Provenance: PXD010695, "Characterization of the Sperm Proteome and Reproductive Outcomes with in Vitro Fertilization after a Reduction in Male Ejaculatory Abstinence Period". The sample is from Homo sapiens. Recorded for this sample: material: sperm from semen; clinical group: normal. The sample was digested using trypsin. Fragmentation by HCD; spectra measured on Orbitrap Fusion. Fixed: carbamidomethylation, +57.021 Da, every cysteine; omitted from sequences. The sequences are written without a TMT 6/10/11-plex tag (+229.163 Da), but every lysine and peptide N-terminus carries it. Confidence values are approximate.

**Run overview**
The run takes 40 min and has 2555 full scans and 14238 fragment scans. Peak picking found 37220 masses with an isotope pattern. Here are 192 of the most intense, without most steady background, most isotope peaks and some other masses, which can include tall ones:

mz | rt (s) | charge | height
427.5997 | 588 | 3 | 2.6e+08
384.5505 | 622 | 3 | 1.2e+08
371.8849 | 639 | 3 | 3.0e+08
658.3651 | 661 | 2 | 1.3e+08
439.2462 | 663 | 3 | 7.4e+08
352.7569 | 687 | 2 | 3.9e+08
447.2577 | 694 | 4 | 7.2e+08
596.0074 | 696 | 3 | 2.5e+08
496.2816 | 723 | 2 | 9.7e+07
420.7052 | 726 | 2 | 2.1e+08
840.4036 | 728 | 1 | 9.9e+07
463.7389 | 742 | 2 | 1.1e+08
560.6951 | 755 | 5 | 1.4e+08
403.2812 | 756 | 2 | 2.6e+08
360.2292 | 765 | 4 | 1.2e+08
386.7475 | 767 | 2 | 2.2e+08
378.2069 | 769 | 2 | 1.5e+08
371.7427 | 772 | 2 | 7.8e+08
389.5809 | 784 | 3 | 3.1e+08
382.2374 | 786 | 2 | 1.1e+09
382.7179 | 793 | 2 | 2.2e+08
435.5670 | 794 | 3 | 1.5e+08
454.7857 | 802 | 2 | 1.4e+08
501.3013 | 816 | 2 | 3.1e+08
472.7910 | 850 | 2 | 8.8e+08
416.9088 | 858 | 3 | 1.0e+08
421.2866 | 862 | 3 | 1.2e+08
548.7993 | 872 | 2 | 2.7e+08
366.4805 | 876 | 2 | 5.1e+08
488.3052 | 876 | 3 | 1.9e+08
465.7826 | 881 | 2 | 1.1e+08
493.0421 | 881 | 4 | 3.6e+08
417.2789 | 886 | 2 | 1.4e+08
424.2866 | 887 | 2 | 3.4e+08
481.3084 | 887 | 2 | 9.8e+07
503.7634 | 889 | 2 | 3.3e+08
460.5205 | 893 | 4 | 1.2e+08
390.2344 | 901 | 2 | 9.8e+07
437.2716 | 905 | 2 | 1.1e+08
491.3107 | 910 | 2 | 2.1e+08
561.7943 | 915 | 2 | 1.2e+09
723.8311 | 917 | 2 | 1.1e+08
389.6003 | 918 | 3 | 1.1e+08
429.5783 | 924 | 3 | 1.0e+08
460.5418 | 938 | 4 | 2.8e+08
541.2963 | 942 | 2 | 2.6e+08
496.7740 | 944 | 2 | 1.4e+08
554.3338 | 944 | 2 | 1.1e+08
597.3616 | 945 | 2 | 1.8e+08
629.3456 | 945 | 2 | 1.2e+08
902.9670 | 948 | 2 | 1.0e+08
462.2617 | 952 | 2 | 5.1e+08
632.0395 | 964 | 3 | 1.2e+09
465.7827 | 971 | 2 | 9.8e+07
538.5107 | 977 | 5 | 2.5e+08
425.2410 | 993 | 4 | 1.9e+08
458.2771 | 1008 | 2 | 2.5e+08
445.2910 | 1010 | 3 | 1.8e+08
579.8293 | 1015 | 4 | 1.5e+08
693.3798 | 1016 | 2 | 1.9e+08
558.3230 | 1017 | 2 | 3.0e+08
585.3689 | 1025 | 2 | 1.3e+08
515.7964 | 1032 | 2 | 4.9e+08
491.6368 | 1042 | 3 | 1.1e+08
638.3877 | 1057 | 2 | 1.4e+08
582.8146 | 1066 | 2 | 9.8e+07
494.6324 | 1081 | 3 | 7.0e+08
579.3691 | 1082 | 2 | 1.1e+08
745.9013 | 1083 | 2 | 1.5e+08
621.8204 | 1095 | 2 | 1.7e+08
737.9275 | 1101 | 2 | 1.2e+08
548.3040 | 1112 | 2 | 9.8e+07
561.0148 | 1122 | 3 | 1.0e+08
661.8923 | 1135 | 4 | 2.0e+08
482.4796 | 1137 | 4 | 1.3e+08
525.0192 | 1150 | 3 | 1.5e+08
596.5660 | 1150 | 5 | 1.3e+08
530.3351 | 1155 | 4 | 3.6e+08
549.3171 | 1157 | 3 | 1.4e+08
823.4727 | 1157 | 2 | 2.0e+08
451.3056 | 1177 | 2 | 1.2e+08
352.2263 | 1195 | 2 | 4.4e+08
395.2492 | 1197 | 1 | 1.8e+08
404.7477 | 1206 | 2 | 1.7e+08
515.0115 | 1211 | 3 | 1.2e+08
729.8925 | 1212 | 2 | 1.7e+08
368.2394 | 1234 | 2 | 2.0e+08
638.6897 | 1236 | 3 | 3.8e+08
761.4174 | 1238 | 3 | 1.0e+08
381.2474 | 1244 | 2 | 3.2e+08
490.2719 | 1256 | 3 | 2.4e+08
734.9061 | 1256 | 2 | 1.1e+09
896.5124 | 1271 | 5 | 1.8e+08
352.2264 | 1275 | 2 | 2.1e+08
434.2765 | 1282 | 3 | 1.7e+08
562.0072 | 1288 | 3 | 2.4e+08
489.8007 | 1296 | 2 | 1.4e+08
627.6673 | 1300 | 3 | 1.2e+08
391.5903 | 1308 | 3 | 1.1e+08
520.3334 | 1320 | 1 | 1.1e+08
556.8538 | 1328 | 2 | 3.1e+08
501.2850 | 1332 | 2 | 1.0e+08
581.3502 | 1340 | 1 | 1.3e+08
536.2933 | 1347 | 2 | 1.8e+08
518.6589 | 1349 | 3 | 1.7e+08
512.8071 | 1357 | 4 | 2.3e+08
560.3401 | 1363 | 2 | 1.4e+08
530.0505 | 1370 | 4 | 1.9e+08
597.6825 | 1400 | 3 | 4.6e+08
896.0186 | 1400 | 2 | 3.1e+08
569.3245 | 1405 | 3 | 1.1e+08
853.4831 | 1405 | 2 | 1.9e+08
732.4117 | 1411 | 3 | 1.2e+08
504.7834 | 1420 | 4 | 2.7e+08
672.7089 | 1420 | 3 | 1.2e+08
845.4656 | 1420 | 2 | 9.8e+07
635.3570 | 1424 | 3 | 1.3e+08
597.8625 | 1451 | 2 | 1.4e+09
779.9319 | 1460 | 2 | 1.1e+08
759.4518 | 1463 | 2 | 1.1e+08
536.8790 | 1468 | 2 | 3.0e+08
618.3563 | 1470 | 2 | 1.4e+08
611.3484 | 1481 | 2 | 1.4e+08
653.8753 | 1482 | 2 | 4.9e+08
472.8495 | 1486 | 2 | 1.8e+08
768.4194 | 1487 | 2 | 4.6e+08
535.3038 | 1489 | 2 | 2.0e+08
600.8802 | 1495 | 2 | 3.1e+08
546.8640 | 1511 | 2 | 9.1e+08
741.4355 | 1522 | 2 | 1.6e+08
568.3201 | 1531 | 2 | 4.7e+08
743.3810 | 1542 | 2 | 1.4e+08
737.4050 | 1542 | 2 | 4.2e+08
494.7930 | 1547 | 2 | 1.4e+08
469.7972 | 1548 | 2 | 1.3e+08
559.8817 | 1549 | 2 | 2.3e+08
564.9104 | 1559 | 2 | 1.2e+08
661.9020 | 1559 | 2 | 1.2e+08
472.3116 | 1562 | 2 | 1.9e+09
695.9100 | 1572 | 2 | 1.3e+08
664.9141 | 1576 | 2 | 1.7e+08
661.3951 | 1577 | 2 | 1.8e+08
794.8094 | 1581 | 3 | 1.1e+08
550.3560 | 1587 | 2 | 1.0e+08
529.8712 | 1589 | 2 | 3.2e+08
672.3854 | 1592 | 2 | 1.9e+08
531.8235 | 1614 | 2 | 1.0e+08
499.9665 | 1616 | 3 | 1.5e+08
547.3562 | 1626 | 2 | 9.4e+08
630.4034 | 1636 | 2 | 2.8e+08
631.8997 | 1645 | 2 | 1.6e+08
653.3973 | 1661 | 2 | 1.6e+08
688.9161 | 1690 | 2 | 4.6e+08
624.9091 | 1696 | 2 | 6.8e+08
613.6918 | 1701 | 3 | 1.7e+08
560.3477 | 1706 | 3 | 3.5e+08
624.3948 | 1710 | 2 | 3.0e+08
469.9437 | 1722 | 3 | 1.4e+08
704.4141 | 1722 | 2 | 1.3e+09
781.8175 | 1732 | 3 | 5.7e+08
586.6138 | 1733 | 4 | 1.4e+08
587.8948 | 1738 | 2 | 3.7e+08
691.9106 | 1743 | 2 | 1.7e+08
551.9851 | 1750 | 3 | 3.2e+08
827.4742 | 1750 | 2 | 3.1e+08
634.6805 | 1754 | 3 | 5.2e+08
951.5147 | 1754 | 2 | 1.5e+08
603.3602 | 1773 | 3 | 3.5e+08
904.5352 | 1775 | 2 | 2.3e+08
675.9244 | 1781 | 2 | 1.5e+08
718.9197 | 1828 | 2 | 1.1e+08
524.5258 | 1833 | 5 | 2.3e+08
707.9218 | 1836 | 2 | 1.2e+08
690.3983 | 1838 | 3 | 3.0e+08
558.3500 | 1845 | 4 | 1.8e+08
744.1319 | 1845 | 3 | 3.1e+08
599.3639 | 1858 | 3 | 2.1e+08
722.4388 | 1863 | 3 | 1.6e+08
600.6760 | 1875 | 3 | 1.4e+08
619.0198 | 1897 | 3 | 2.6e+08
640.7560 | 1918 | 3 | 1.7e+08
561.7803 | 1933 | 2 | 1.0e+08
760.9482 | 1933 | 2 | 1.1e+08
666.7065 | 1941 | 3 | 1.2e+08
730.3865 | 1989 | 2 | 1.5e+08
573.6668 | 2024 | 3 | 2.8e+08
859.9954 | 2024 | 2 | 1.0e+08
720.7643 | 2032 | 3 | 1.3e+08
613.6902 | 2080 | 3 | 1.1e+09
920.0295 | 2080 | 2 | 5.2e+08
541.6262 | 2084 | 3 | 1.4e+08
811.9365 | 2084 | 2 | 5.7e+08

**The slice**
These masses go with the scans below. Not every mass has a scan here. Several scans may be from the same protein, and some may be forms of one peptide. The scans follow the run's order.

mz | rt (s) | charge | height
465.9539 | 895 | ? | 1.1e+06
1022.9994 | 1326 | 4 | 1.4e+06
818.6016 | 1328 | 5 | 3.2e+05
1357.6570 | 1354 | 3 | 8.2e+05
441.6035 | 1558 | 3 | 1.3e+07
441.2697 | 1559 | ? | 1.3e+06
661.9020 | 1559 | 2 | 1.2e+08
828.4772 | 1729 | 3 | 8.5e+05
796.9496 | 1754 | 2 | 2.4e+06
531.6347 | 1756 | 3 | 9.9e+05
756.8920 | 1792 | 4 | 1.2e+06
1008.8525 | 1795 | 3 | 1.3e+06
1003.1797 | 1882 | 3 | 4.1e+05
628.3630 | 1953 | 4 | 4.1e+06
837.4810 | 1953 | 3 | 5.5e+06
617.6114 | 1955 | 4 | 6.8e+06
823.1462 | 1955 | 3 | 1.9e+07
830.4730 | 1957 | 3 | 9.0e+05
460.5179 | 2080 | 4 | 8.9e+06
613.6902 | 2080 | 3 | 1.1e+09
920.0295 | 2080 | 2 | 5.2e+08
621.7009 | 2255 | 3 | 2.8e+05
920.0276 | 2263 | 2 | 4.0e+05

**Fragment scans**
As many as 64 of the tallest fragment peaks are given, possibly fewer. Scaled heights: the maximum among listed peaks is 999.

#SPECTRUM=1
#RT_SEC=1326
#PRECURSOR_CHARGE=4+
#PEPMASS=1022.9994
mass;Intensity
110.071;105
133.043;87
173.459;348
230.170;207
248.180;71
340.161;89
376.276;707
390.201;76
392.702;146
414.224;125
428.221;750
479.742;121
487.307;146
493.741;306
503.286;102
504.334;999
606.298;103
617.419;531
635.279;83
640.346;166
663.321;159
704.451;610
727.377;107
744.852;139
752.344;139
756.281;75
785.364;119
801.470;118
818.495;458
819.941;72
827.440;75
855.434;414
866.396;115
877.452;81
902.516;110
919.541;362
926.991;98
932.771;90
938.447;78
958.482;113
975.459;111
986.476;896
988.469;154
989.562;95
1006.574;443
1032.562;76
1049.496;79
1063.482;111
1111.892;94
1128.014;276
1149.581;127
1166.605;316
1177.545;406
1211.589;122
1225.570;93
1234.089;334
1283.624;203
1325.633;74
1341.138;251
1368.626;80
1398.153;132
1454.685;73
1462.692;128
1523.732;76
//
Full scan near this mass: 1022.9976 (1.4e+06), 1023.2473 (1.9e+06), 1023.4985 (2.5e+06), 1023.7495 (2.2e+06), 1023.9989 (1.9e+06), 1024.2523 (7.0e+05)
Shortlist:
* CIHSGAMPQNYQDSLGHEVIVN[Deamidated]NQCSTNSLQK: fairly high
* CIHSGAMPQNYQDSLGHEVIVNN[Deamidated]QCSTNSLQK: very low
Marked peaks (best match): imm. H 110.07; imm. C(cam) 133.04; whole tag 230.17; internal-PQN 340.16; y1+ 376.28; b1+ 390.20; b5++ 392.70; b6++ 428.22; y2-NH3+ 487.31; b7++ 493.74; b2+ 503.29; y2+ 504.33; b9++ 606.30; y3+ 617.42; b3+ 640.35; b10++ 663.32; y4+ 704.45; b4+ 727.38; b11++ 744.85; b18+++ 752.34; b19+++ 785.36; y5-NH3+ 801.47; y5+ 818.50; a6+ 827.44; b6+ 855.43; b13++ 866.40; y6-NH3+ 902.52; y6+ 919.54; a7+ 958.48; b7+ 986.48; y7+ 1006.57; b17++ 1063.48; b18++ 1128.01; y8-NH3+ 1149.58; y8+ 1166.61; b19++ 1177.55; b9+ 1211.59; b20-NH3++ 1225.57; b20++ 1234.09; b21++ 1283.62; b10+ 1325.63; b22++ 1341.14; b23++ 1398.15; y11+ 1523.73

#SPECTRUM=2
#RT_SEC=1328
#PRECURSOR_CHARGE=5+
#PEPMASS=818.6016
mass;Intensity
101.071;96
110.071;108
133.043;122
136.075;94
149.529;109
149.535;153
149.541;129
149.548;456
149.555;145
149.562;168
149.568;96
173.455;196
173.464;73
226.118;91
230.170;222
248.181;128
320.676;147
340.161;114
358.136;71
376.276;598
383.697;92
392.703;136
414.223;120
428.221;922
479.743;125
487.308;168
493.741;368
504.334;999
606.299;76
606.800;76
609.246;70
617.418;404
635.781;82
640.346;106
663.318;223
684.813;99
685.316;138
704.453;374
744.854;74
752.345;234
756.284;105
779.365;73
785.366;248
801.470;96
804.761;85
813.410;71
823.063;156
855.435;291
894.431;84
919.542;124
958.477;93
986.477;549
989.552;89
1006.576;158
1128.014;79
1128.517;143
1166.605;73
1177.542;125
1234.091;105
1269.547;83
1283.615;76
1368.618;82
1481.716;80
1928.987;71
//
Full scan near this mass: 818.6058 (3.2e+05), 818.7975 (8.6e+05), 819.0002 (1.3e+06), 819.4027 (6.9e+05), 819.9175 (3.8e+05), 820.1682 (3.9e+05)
Shortlist:
* CIHSGAMPQNYQDSLGHEVIVNNQCSTNSLQK with an M+1 precursor: low
* CIHSGAMPQNYQDSLGHEVIVNN[Deamidated]QCSTNSLQK: very low
* CIHSGAMPQNYQDSLGHEVIVN[Deamidated]NQCSTNSLQK: very low
Marked peaks (best match): imm. Q 101.07; imm. H 110.07; imm. C(cam) 133.04; imm. Y 136.08; internal-PQ 226.12; whole tag 230.17; b3++ 320.68; internal-PQN 340.16; y1+ 376.28; b5-H2O++ 383.70; b5++ 392.70; b6++ 428.22; y2-NH3+ 487.31; b7++ 493.74; y2+ 504.33; b9++ 606.30; b9++ iso1 606.80; y3+ 617.42; b3+ 640.35; b10++ 663.32; y4+ 704.45; b11++ 744.85; b18+++ 752.35; b19+++ 785.37; y5-NH3+ 801.47; b20+++ 823.06; b6+ 855.44; y6+ 919.54; a7+ 958.48; b7+ 986.48; y7-NH3+ 989.55; y7+ 1006.58; b18++ 1128.01; b18++ iso1 1128.52; y8+ 1166.61; b19++ 1177.54; b20++ 1234.09; b21++ 1283.62

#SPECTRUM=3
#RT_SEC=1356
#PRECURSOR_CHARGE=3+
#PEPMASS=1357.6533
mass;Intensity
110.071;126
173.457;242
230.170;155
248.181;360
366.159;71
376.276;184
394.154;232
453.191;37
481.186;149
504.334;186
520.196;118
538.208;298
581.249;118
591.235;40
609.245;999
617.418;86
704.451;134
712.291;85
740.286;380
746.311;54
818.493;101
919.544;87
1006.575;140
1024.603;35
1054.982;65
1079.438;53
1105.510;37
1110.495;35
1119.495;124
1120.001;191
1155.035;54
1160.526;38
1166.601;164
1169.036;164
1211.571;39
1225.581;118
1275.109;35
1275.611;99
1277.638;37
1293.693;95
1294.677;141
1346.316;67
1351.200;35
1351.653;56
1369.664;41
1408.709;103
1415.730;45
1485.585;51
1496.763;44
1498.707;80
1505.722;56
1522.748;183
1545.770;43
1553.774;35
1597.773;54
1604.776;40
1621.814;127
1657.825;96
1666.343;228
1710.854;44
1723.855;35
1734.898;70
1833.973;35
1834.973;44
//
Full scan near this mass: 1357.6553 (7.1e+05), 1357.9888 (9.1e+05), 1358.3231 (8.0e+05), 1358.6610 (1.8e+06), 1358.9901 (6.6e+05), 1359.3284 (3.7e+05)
Shortlist:
* CIHSGAMPQNYQ[Ammonia-loss]DSLGHEVIVNNQCSTNSLQK: very low
* CIHSGAMPQN[Ammonia-loss]YQDSLGHEVIVNNQCSTNSLQK: very low
* CIHSGAMPQ[Ammonia-loss]NYQDSLGHEVIVNNQCSTNSLQK: very low
Marked peaks (best match): imm. H 110.07; whole tag 230.17; y1+ 376.28; y2+ 504.33; y3+ 617.42; y4+ 704.45; y5+ 818.49; y6+ 919.54; y7+ 1006.58; b17++ 1054.98; b18-H2O++ 1110.50; b18++ 1119.50; b18++ iso1 1120.00; b19-NH3++ 1160.53; y8+ 1166.60; b19++ 1169.04; b9+ 1211.57; b20++ 1225.58; b21++ 1275.11; b21++ iso1 1275.61; y9-NH3+ 1277.64; y9+ 1294.68; precursor-H2O+++ 1351.65; y10+ 1408.71; y11-NH3+ 1505.72; y11+ 1522.75; y12-NH3+ 1604.78; y12+ 1621.81; y13+ 1734.90; y14+ 1833.97; y14+ iso1 1834.97

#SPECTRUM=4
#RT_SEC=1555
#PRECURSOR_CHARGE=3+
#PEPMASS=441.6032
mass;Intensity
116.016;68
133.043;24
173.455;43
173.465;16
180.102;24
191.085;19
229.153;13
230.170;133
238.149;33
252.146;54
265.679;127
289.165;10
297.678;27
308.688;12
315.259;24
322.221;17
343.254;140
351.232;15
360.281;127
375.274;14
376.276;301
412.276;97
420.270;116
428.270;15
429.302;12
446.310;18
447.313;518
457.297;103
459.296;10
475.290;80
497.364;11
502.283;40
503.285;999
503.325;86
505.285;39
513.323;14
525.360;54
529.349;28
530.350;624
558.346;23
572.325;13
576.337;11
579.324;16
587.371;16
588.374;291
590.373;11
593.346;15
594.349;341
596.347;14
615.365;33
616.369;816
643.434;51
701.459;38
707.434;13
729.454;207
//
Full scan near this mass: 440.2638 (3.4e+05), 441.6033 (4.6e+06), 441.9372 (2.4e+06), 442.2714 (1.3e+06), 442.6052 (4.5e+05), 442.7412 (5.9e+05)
Shortlist:
* LCLIM[Oxidation]AK: high
Marked peaks: imm. C(cam) 133.04; whole tag 230.17; y3-CH4SO++ 265.68; y3-NH3++ 289.17; y3++ 297.68; a1+ 315.26; b1+ 343.25; y1+ 376.28; precursor-CH4SO+++ 420.27; y2-H2O+ 429.30; y2+ 447.31; a2+ 475.29; b2+ 503.29; y3-CH4SO+ 530.35; y3-H2O+ 576.34; a3+ 588.37; y3+ 594.35; b3+ 616.37; y4-CH4SO+ 643.43; a4+ 701.46; y4+ 707.43; b4+ 729.45

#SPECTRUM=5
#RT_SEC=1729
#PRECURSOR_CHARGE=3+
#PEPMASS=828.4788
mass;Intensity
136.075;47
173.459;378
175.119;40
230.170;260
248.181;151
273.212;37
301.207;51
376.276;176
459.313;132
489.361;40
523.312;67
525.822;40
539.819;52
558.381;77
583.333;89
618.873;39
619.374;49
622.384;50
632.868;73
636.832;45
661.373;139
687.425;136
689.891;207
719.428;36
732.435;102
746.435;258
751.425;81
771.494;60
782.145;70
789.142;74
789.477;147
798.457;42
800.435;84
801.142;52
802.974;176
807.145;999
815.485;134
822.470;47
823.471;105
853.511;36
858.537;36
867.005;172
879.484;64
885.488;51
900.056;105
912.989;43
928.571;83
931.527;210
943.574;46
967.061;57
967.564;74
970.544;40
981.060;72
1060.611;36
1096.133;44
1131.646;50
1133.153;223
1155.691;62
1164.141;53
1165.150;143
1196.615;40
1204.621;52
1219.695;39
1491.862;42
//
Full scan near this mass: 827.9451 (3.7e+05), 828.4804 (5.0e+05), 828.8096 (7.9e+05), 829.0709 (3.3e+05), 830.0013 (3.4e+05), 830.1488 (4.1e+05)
Shortlist:
* AAEKGYSVGGLLQEVM[Oxidation]K: high
Marked peaks: imm. Y 136.08; whole tag 230.17; a1+ 273.21; b1+ 301.21; y1+ 376.28; y2-CH4SO+ 459.31; y2+ 523.31; b6++ 539.82; y3-CH4SO+ 558.38; b7++ 583.33; y3+ 622.38; b8++ 632.87; b9++ 661.37; y4-CH4SO+ 687.43; b10++ 689.89; b11++ 746.44; y4+ 751.43; b12++ 802.97; precursor-CH4SO+++ 807.15; y5-CH4SO+ 815.49; precursor-H2O+++ 822.47; b4+ 858.54; b13++ 867.01; y5+ 879.48; y6-CH4SO+ 928.57; b14++ 931.53; b15++ 981.06; b6-H2O+ 1060.61; y9-CH4SO+ 1155.69; y9+ 1219.70; b11+ 1491.86

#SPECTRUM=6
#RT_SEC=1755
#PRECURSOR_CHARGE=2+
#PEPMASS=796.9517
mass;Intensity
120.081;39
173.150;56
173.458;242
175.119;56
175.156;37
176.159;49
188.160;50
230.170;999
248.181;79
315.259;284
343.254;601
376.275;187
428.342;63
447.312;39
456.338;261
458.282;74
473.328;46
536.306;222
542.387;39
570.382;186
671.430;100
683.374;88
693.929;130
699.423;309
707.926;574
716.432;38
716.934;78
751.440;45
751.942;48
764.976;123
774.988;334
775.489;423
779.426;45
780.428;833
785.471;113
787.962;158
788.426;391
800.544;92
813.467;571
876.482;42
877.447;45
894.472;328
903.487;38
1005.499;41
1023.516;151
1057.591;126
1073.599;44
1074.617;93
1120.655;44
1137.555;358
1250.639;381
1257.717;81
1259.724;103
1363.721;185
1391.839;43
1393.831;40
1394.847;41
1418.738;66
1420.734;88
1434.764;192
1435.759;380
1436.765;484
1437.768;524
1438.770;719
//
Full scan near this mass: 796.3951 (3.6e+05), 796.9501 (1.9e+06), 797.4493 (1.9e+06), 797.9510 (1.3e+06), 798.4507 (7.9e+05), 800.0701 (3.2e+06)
Shortlist:
* LLNENPFKC: high
Marked peaks: imm. F 120.08; whole tag 230.17; a1+ 315.26; b1+ 343.25; a2+ 428.34; b2+ 456.34; y2+ 536.31; a3+ 542.39; b3+ 570.38; a4+ 671.43; y3+ 683.37; b4+ 699.42; b8++ 707.93; internal-NPFK 716.43; y4+ 780.43; a5+ 785.47; precursor-NH3++ 788.43; b5+ 813.47; y5-NH3+ 877.45; y5+ 894.47; y6-H2O+ 1005.50; y6+ 1023.52; b7+ 1057.59; y7+ 1137.56; y8+ 1250.64

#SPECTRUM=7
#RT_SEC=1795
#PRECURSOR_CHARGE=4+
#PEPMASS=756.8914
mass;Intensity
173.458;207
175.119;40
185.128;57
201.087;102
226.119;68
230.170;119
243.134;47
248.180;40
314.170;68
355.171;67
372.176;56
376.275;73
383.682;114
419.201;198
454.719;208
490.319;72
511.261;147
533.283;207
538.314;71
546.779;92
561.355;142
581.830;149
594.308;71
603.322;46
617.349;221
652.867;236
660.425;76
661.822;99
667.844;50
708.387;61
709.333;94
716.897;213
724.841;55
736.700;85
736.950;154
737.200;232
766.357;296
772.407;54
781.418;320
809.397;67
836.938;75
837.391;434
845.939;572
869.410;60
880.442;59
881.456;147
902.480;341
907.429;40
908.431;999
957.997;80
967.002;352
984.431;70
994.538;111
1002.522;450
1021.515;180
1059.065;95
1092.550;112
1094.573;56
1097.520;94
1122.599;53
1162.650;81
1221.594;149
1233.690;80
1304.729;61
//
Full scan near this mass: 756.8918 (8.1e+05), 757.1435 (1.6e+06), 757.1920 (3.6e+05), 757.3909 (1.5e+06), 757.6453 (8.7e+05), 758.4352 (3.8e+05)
Shortlist:
* YSNDGAALAELEEQAASANKPNFR: high
Marked peaks: y1+ 175.12; internal-AL 185.13; internal-AE 201.09; whole tag 230.17; internal-EL 243.13; internal-LAE 314.17; internal-ELE 372.18; y3-NH3+ 419.20; y4+ 533.28; y7++ 538.31; y8++ 581.83; b3+ 594.31; y9++ 617.35; y10++ 652.87; y11-NH3++ 708.39; b4+ 709.33; y11++ 716.90; b5+ 766.36; y12-H2O++ 772.41; y12++ 781.42; a6+ 809.40; y13-H2O++ 836.94; b6+ 837.39; y13++ 845.94; a7+ 880.44; y14++ 902.48; b7+ 908.43; y15-H2O++ 958.00; y15++ 967.00; y16++ 1002.52; b8+ 1021.52; y17++ 1059.07; b9+ 1092.55; y18++ 1094.57; y8+ 1162.65; b10+ 1221.59; y9+ 1233.69; y10+ 1304.73

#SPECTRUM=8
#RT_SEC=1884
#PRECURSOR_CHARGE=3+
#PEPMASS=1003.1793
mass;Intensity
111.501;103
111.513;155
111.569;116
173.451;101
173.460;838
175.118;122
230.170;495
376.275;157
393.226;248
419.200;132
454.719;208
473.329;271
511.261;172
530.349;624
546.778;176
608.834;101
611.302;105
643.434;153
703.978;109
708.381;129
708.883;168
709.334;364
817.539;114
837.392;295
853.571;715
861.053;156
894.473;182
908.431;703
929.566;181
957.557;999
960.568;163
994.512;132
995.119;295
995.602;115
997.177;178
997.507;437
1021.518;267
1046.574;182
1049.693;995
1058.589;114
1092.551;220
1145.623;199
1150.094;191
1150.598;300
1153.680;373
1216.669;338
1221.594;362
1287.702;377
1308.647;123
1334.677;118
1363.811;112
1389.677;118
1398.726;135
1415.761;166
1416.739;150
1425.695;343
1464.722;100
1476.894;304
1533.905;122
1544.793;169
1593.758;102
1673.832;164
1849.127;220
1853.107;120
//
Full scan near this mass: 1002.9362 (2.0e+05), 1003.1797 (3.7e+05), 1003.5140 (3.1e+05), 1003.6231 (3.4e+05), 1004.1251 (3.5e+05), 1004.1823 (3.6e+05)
Relative to scan 7, the neutral mass is about 17.02 Da lighter. Shared peaks include scan 7's b4+, b6+, b7+, b8+, b9+, b10+ and y1+. Shifted by that mass, divided by the ion's charge: that scan's y8+ to 1145.62, y9+ to 1216.67, y9++ to 608.83, y10+ to 1287.70, y11++ to 708.38.
Shortlist:
* YSNDGAALAELEEQAASAN[Ammonia-loss]KPNFR: low
* YSNDGAALAELEEQAASANKPN[Ammonia-loss]FR: very low
Marked peaks (best match): y1+ 175.12; whole tag 230.17; y3-NH3+ 419.20; y9++ 608.83; y11++ 708.38; y11++ iso1 708.88; b4+ 709.33; b6+ 837.39; b7+ 908.43; precursor-H2O+++ 997.18; precursor-NH3+++ 997.51; b8+ 1021.52; y7+ 1058.59; b9+ 1092.55; y8+ 1145.62; y20++ 1150.09; y20++ iso1 1150.60; y9+ 1216.67; b10+ 1221.59; y10+ 1287.70; b11+ 1334.68; y11-NH3+ 1398.73; y11+ 1415.76; y12+ 1544.79; y13+ 1673.83

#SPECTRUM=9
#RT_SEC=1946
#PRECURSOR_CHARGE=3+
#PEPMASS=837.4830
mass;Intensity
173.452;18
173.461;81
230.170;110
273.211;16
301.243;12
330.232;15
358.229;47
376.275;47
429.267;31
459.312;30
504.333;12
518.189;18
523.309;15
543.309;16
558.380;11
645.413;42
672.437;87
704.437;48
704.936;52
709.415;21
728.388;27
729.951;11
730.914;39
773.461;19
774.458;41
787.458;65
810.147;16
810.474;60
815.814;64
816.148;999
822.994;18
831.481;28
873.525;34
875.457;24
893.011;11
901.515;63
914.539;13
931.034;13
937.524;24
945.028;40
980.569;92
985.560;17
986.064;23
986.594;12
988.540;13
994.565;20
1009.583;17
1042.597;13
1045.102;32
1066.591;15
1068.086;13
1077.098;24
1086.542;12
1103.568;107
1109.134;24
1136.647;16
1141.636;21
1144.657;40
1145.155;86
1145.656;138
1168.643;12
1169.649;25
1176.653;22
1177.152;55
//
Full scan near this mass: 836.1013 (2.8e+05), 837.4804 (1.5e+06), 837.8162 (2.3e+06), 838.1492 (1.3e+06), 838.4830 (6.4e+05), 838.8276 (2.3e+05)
Shortlist:
* QANGQFIDKLVESVM[Oxidation]K: high
Marked peaks: whole tag 230.17; a1+ 330.23; b1+ 358.23; y1+ 376.28; b2+ 429.27; y2-CH4SO+ 459.31; y2+ 523.31; b3+ 543.31; y3-CH4SO+ 558.38; y4-CH4SO+ 645.41; y8-CH4SO++ 672.44; y8++ 704.44; y8++ iso1 704.94; y4+ 709.42; b5+ 728.39; b9++ 730.91; y5-CH4SO+ 774.46; b10++ 787.46; precursor-CH4SO+++ 816.15; precursor-H2O+++ 831.48; y6-CH4SO+ 873.53; b6+ 875.46; b12++ 901.52; y6+ 937.52; b13++ 945.03; b14-H2O++ 985.56; b14-H2O++ iso1 986.06; b7+ 988.54; b14++ 994.57; y15-CH4SO++ 1045.10; b15++ 1068.09; y15++ 1077.10; b8-NH3+ 1086.54; b8+ 1103.57

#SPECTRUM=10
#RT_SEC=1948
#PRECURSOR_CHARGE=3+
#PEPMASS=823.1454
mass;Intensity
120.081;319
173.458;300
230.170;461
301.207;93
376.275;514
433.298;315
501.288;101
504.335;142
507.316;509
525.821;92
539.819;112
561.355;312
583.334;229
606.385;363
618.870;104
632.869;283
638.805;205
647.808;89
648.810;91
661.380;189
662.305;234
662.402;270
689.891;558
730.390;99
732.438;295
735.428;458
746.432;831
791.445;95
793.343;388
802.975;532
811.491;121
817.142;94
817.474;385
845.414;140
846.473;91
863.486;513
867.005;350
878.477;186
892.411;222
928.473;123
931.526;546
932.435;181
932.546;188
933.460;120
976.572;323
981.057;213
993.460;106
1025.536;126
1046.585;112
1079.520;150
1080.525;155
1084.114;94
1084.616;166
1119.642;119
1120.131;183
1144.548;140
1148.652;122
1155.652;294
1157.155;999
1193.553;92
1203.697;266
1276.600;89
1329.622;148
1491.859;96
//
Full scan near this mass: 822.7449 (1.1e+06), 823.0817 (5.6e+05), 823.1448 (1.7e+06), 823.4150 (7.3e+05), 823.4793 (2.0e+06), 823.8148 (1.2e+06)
Against scan 5, the neutral mass is about 16.00 Da lighter. The peaks in common include that scan's b10++, b11+, b11++, b12++, b13++, b14++, b15++ and y1+. Shifted by that mass: scan 5's y2+ to 507.32, y3+ to 606.39, y4+ to 735.43, y5+ to 863.49, y9+ to 1203.70.
Shortlist:
* AAEKGYSVGGLLQEVMK: high
Marked peaks: whole tag 230.17; b1+ 301.21; y1+ 376.28; b3+ 501.29; y2+ 507.32; b6++ 539.82; b7++ 583.33; y3+ 606.39; b8++ 632.87; b9++ 661.38; b10++ 689.89; y4+ 735.43; b11++ 746.43; b12++ 802.98; precursor-H2O+++ 817.14; precursor-NH3+++ 817.47; y5+ 863.49; b13++ 867.01; b14++ 931.53; y6+ 976.57; b15++ 981.06; b16++ 1046.59; y16++ 1084.11; y16++ iso1 1084.62; y9+ 1203.70; b11+ 1491.86

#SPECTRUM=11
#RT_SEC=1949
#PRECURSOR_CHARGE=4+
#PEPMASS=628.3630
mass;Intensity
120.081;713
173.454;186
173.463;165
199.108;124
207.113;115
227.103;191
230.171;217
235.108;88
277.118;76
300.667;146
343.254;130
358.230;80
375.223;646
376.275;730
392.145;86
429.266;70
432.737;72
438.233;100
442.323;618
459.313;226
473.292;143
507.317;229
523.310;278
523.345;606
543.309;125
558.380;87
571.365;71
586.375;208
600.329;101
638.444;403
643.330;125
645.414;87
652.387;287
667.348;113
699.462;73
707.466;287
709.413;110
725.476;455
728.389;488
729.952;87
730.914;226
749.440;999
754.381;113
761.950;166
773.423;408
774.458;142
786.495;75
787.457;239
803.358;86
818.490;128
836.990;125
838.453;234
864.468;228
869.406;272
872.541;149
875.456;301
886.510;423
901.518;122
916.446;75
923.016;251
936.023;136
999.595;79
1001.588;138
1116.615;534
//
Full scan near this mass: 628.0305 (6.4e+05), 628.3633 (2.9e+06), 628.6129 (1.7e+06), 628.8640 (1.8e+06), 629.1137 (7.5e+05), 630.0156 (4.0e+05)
The same neutral mass as scan 9, in a different charge state and at about the same time. Shared peaks include scan 9's b5+, b6+, b9++, b10++, b12++, y1+, y2+ and y4+.
Shortlist:
* QANGQFIDKLVESVM[Oxidation]K: high
Marked peaks: imm. F 120.08; whole tag 230.17; b1+ 358.23; y1+ 376.28; b2+ 429.27; y2-CH4SO+ 459.31; y2+ 523.31; b3+ 543.31; y3-CH4SO+ 558.38; internal-IDK 586.38; b4+ 600.33; y4-CH4SO+ 645.41; internal-IDKL 699.46; y4+ 709.41; b5+ 728.39; y9-CH4SO++ 729.95; b9++ 730.91; y9++ 761.95; y5-CH4SO+ 774.46; y10-CH4SO++ 786.50; b10++ 787.46; y10++ 818.49; b11++ 836.99; y5+ 838.45; b6+ 875.46; b12++ 901.52; b13-H2O++ 936.02

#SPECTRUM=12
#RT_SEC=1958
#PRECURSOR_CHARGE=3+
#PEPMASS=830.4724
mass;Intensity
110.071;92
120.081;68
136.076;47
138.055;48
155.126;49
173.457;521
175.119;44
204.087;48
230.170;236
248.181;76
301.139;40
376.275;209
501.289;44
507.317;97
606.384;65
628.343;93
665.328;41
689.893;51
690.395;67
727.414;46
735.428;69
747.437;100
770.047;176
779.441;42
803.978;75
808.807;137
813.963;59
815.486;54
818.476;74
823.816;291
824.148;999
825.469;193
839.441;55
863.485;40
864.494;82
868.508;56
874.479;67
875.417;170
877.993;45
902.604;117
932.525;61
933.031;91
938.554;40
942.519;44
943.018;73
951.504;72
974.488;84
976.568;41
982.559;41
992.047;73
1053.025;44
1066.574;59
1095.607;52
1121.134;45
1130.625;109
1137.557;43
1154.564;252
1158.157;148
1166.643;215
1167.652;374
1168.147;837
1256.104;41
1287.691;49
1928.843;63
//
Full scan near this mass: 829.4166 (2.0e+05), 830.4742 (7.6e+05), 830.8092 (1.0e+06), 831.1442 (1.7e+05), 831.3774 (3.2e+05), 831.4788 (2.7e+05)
Shortlist: no peptide assigned

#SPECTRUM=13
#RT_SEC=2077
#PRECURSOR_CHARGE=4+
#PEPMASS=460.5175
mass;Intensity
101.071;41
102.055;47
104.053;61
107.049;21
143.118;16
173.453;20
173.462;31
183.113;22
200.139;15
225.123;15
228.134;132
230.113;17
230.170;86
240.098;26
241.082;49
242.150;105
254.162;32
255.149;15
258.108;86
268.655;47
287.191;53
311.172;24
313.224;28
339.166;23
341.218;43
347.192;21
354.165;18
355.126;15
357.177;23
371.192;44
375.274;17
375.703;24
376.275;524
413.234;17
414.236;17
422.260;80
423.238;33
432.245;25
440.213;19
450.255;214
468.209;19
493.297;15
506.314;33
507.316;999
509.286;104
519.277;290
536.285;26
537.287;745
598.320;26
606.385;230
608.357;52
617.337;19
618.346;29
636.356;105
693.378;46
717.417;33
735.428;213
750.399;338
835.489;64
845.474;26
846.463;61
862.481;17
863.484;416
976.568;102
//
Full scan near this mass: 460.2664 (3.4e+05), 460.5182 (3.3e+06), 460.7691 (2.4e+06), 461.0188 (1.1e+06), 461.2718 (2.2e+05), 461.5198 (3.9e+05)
Compared with scan 10, this peptide measures about 628.37 Da lighter. The peaks in common include that scan's y1+, y2+, y3+ and y4+. Moved by the same mass: that scan's b11+ to 863.48 (b7+ here).
Shortlist:
* GYSVGGLLQEVMK: high
Marked peaks: imm. Q 101.07; imm. E 102.06; imm. M 104.05; internal-GGL 228.13; internal-QE-CO 230.11; whole tag 230.17; internal-QE-H2O 240.10; internal-LQ 242.15; y2++ 254.16; internal-QE 258.11; b1+ 287.19; internal-QEV-H2O 339.17; internal-GGLL 341.22; internal-QEV 357.18; internal-LQE 371.19; y1+ 376.28; a2+ 422.26; y5-H2O++ 423.24; y5++ 432.25; b2+ 450.26; y2+ 507.32; b3-H2O+ 519.28; b3+ 537.29; y3+ 606.39; a4+ 608.36; b4-H2O+ 618.35; b4+ 636.36; b5+ 693.38; y4-H2O+ 717.42; y4+ 735.43; b6+ 750.40; a7+ 835.49; b7-H2O+ 845.47; y5-NH3+ 846.46; b7+ 863.48; b8+ 976.57

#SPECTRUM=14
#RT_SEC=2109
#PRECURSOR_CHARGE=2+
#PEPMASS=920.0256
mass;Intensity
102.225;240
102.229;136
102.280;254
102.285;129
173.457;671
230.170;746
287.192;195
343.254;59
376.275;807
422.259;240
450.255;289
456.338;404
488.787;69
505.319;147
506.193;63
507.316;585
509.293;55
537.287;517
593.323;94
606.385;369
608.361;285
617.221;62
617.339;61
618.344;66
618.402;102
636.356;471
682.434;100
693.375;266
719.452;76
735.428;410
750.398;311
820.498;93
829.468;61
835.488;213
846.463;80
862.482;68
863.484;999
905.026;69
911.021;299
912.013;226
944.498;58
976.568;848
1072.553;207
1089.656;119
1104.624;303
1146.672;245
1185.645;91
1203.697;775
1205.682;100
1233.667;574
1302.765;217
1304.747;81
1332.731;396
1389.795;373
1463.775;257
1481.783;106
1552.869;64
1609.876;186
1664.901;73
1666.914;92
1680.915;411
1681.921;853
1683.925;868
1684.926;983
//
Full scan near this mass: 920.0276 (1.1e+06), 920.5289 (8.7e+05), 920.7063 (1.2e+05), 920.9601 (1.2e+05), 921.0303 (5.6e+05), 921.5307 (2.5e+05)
Same neutral mass as scan 13, at another charge. Recurring here: that scan's b5+, b6+, b7+, b8+, y1+, y2+, y3+ and y4+.
Shortlist:
* GYSVGGLLQEVMK: high
Marked peaks: whole tag 230.17; b1+ 287.19; y1+ 376.28; a2+ 422.26; b2+ 450.26; y6++ 488.79; y2+ 507.32; a3+ 509.29; b3+ 537.29; y3+ 606.39; a4+ 608.36; b4-H2O+ 618.34; b4+ 636.36; b5+ 693.38; y4+ 735.43; b6+ 750.40; a7+ 835.49; y5-NH3+ 846.46; b7+ 863.48; precursor-H2O++ 911.02; b8+ 976.57; y7+ 1089.66; b9+ 1104.62; y8+ 1146.67; y9+ 1203.70; b10+ 1233.67; y10+ 1302.77; a11+ 1304.75; b11+ 1332.73; y11+ 1389.80; b12+ 1463.78; y12+ 1552.87

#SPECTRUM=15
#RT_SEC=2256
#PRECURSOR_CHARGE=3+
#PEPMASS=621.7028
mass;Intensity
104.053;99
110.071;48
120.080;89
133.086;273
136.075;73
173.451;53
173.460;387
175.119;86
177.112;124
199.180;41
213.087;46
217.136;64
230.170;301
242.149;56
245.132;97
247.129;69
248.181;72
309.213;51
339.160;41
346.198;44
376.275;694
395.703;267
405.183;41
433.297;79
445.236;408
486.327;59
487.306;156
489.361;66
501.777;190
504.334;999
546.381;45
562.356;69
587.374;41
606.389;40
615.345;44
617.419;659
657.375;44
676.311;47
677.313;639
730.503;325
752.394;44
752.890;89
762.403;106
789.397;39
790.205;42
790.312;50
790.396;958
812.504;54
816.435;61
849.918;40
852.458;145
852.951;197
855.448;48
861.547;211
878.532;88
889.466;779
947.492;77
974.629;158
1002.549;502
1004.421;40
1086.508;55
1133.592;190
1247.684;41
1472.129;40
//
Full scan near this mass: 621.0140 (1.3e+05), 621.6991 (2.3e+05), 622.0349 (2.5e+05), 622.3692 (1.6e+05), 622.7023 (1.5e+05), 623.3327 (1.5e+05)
Shortlist:
* DMSNIVLMLIQK: high
Marked peaks: imm. M 104.05; internal-LM-CO 217.14; whole tag 230.17; internal-IQ 242.15; internal-LM 245.13; y3++ 309.21; y1+ 376.28; y2-H2O+ 486.33; y2-NH3+ 487.31; y2+ 504.33; y3+ 617.42; b4+ 677.31; y4+ 730.50; a5+ 762.40; b5+ 790.40; y5+ 861.55; b6+ 889.47; y6+ 974.63; b7+ 1002.55; b8+ 1133.59

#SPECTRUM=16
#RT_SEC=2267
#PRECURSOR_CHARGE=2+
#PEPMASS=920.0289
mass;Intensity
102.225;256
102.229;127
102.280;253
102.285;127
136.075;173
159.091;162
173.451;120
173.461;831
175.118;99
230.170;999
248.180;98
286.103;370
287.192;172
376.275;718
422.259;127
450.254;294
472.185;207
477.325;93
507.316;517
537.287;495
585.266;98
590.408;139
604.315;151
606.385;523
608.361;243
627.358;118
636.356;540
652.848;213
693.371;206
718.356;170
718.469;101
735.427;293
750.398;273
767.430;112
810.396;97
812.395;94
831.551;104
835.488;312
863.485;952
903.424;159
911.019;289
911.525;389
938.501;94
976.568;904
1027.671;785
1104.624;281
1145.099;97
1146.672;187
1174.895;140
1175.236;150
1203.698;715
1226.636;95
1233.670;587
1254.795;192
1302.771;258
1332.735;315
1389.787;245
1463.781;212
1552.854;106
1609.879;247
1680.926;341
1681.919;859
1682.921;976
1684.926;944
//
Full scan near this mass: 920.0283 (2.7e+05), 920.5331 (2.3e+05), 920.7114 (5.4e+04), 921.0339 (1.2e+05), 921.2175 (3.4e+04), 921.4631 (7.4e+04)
Same neutral mass as scan 13, at another charge, but 3 min later. The peaks in common include scan 13's b5+, b6+, b7+, b8+, y1+, y2+, y3+ and y4+.
Shortlist:
* GYSVGGLLQEVMK: high
Marked peaks: imm. Y 136.08; whole tag 230.17; b1+ 287.19; y1+ 376.28; a2+ 422.26; b2+ 450.25; y2+ 507.32; b3+ 537.29; y3+ 606.39; a4+ 608.36; b4+ 636.36; b5+ 693.37; y4+ 735.43; b6+ 750.40; a7+ 835.49; b7+ 863.49; precursor-H2O++ 911.02; precursor-H2O++ iso1 911.53; b8+ 976.57; b9+ 1104.62; y8+ 1146.67; y9+ 1203.70; b10+ 1233.67; y10+ 1302.77; b11+ 1332.74; y11+ 1389.79; b12+ 1463.78; y12+ 1552.85

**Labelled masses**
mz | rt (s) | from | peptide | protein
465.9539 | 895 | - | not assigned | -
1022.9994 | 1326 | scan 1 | CIHSGAMPQNYQDSLGHEVIVN[Deamidated]NQCSTNSLQK (site uncertain) | AKAP4
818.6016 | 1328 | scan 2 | CIHSGAMPQNYQDSLGHEVIVNNQCSTNSLQK with an M+1 precursor (uncertain) | AKAP4
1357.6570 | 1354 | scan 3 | CIHSGAMPQNYQ[Ammonia-loss]DSLGHEVIVNNQCSTNSLQK (only a guess) | AKAP4, if the peptide is right
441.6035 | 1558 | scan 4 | LCLIM[Oxidation]AK | AKAP4
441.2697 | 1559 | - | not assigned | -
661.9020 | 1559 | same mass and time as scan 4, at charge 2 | LCLIM[Oxidation]AK | AKAP4
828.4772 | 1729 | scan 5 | AAEKGYSVGGLLQEVM[Oxidation]K | AKAP4
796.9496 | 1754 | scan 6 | LLNENPFKC | AKAP4
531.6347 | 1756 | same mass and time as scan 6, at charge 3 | LLNENPFKC | AKAP4
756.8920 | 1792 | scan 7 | YSNDGAALAELEEQAASANKPNFR | AKAP4
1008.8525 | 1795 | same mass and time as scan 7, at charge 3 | YSNDGAALAELEEQAASANKPNFR | AKAP4
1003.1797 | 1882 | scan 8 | YSNDGAALAELEEQAASAN[Ammonia-loss]KPNFR (uncertain) | AKAP4, if the peptide is right
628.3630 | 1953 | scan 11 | QANGQFIDKLVESVM[Oxidation]K | AKAP4
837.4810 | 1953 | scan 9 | QANGQFIDKLVESVM[Oxidation]K | AKAP4
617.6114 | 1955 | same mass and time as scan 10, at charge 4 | AAEKGYSVGGLLQEVMK | AKAP4
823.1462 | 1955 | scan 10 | AAEKGYSVGGLLQEVMK | AKAP4
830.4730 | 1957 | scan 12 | not assigned | -
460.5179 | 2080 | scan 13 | GYSVGGLLQEVMK | AKAP4
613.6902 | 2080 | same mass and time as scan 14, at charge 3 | GYSVGGLLQEVMK | AKAP4
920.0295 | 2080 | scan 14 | GYSVGGLLQEVMK | AKAP4
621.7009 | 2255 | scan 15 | DMSNIVLMLIQK | AKAP4
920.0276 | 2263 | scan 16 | GYSVGGLLQEVMK | AKAP4

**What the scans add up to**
- Scans 1, 2, 4, 5, 6, 7, 9, 10, 11, 13, 14, 15 and 16: 8 peptides of A-kinase anchor protein 4 (AKAP4, Q5JQC9). These scans cover residues 625-645, 691-737, 741-772 and 811-827 of its 854 residues. Scans 3 and 8 may belong here too.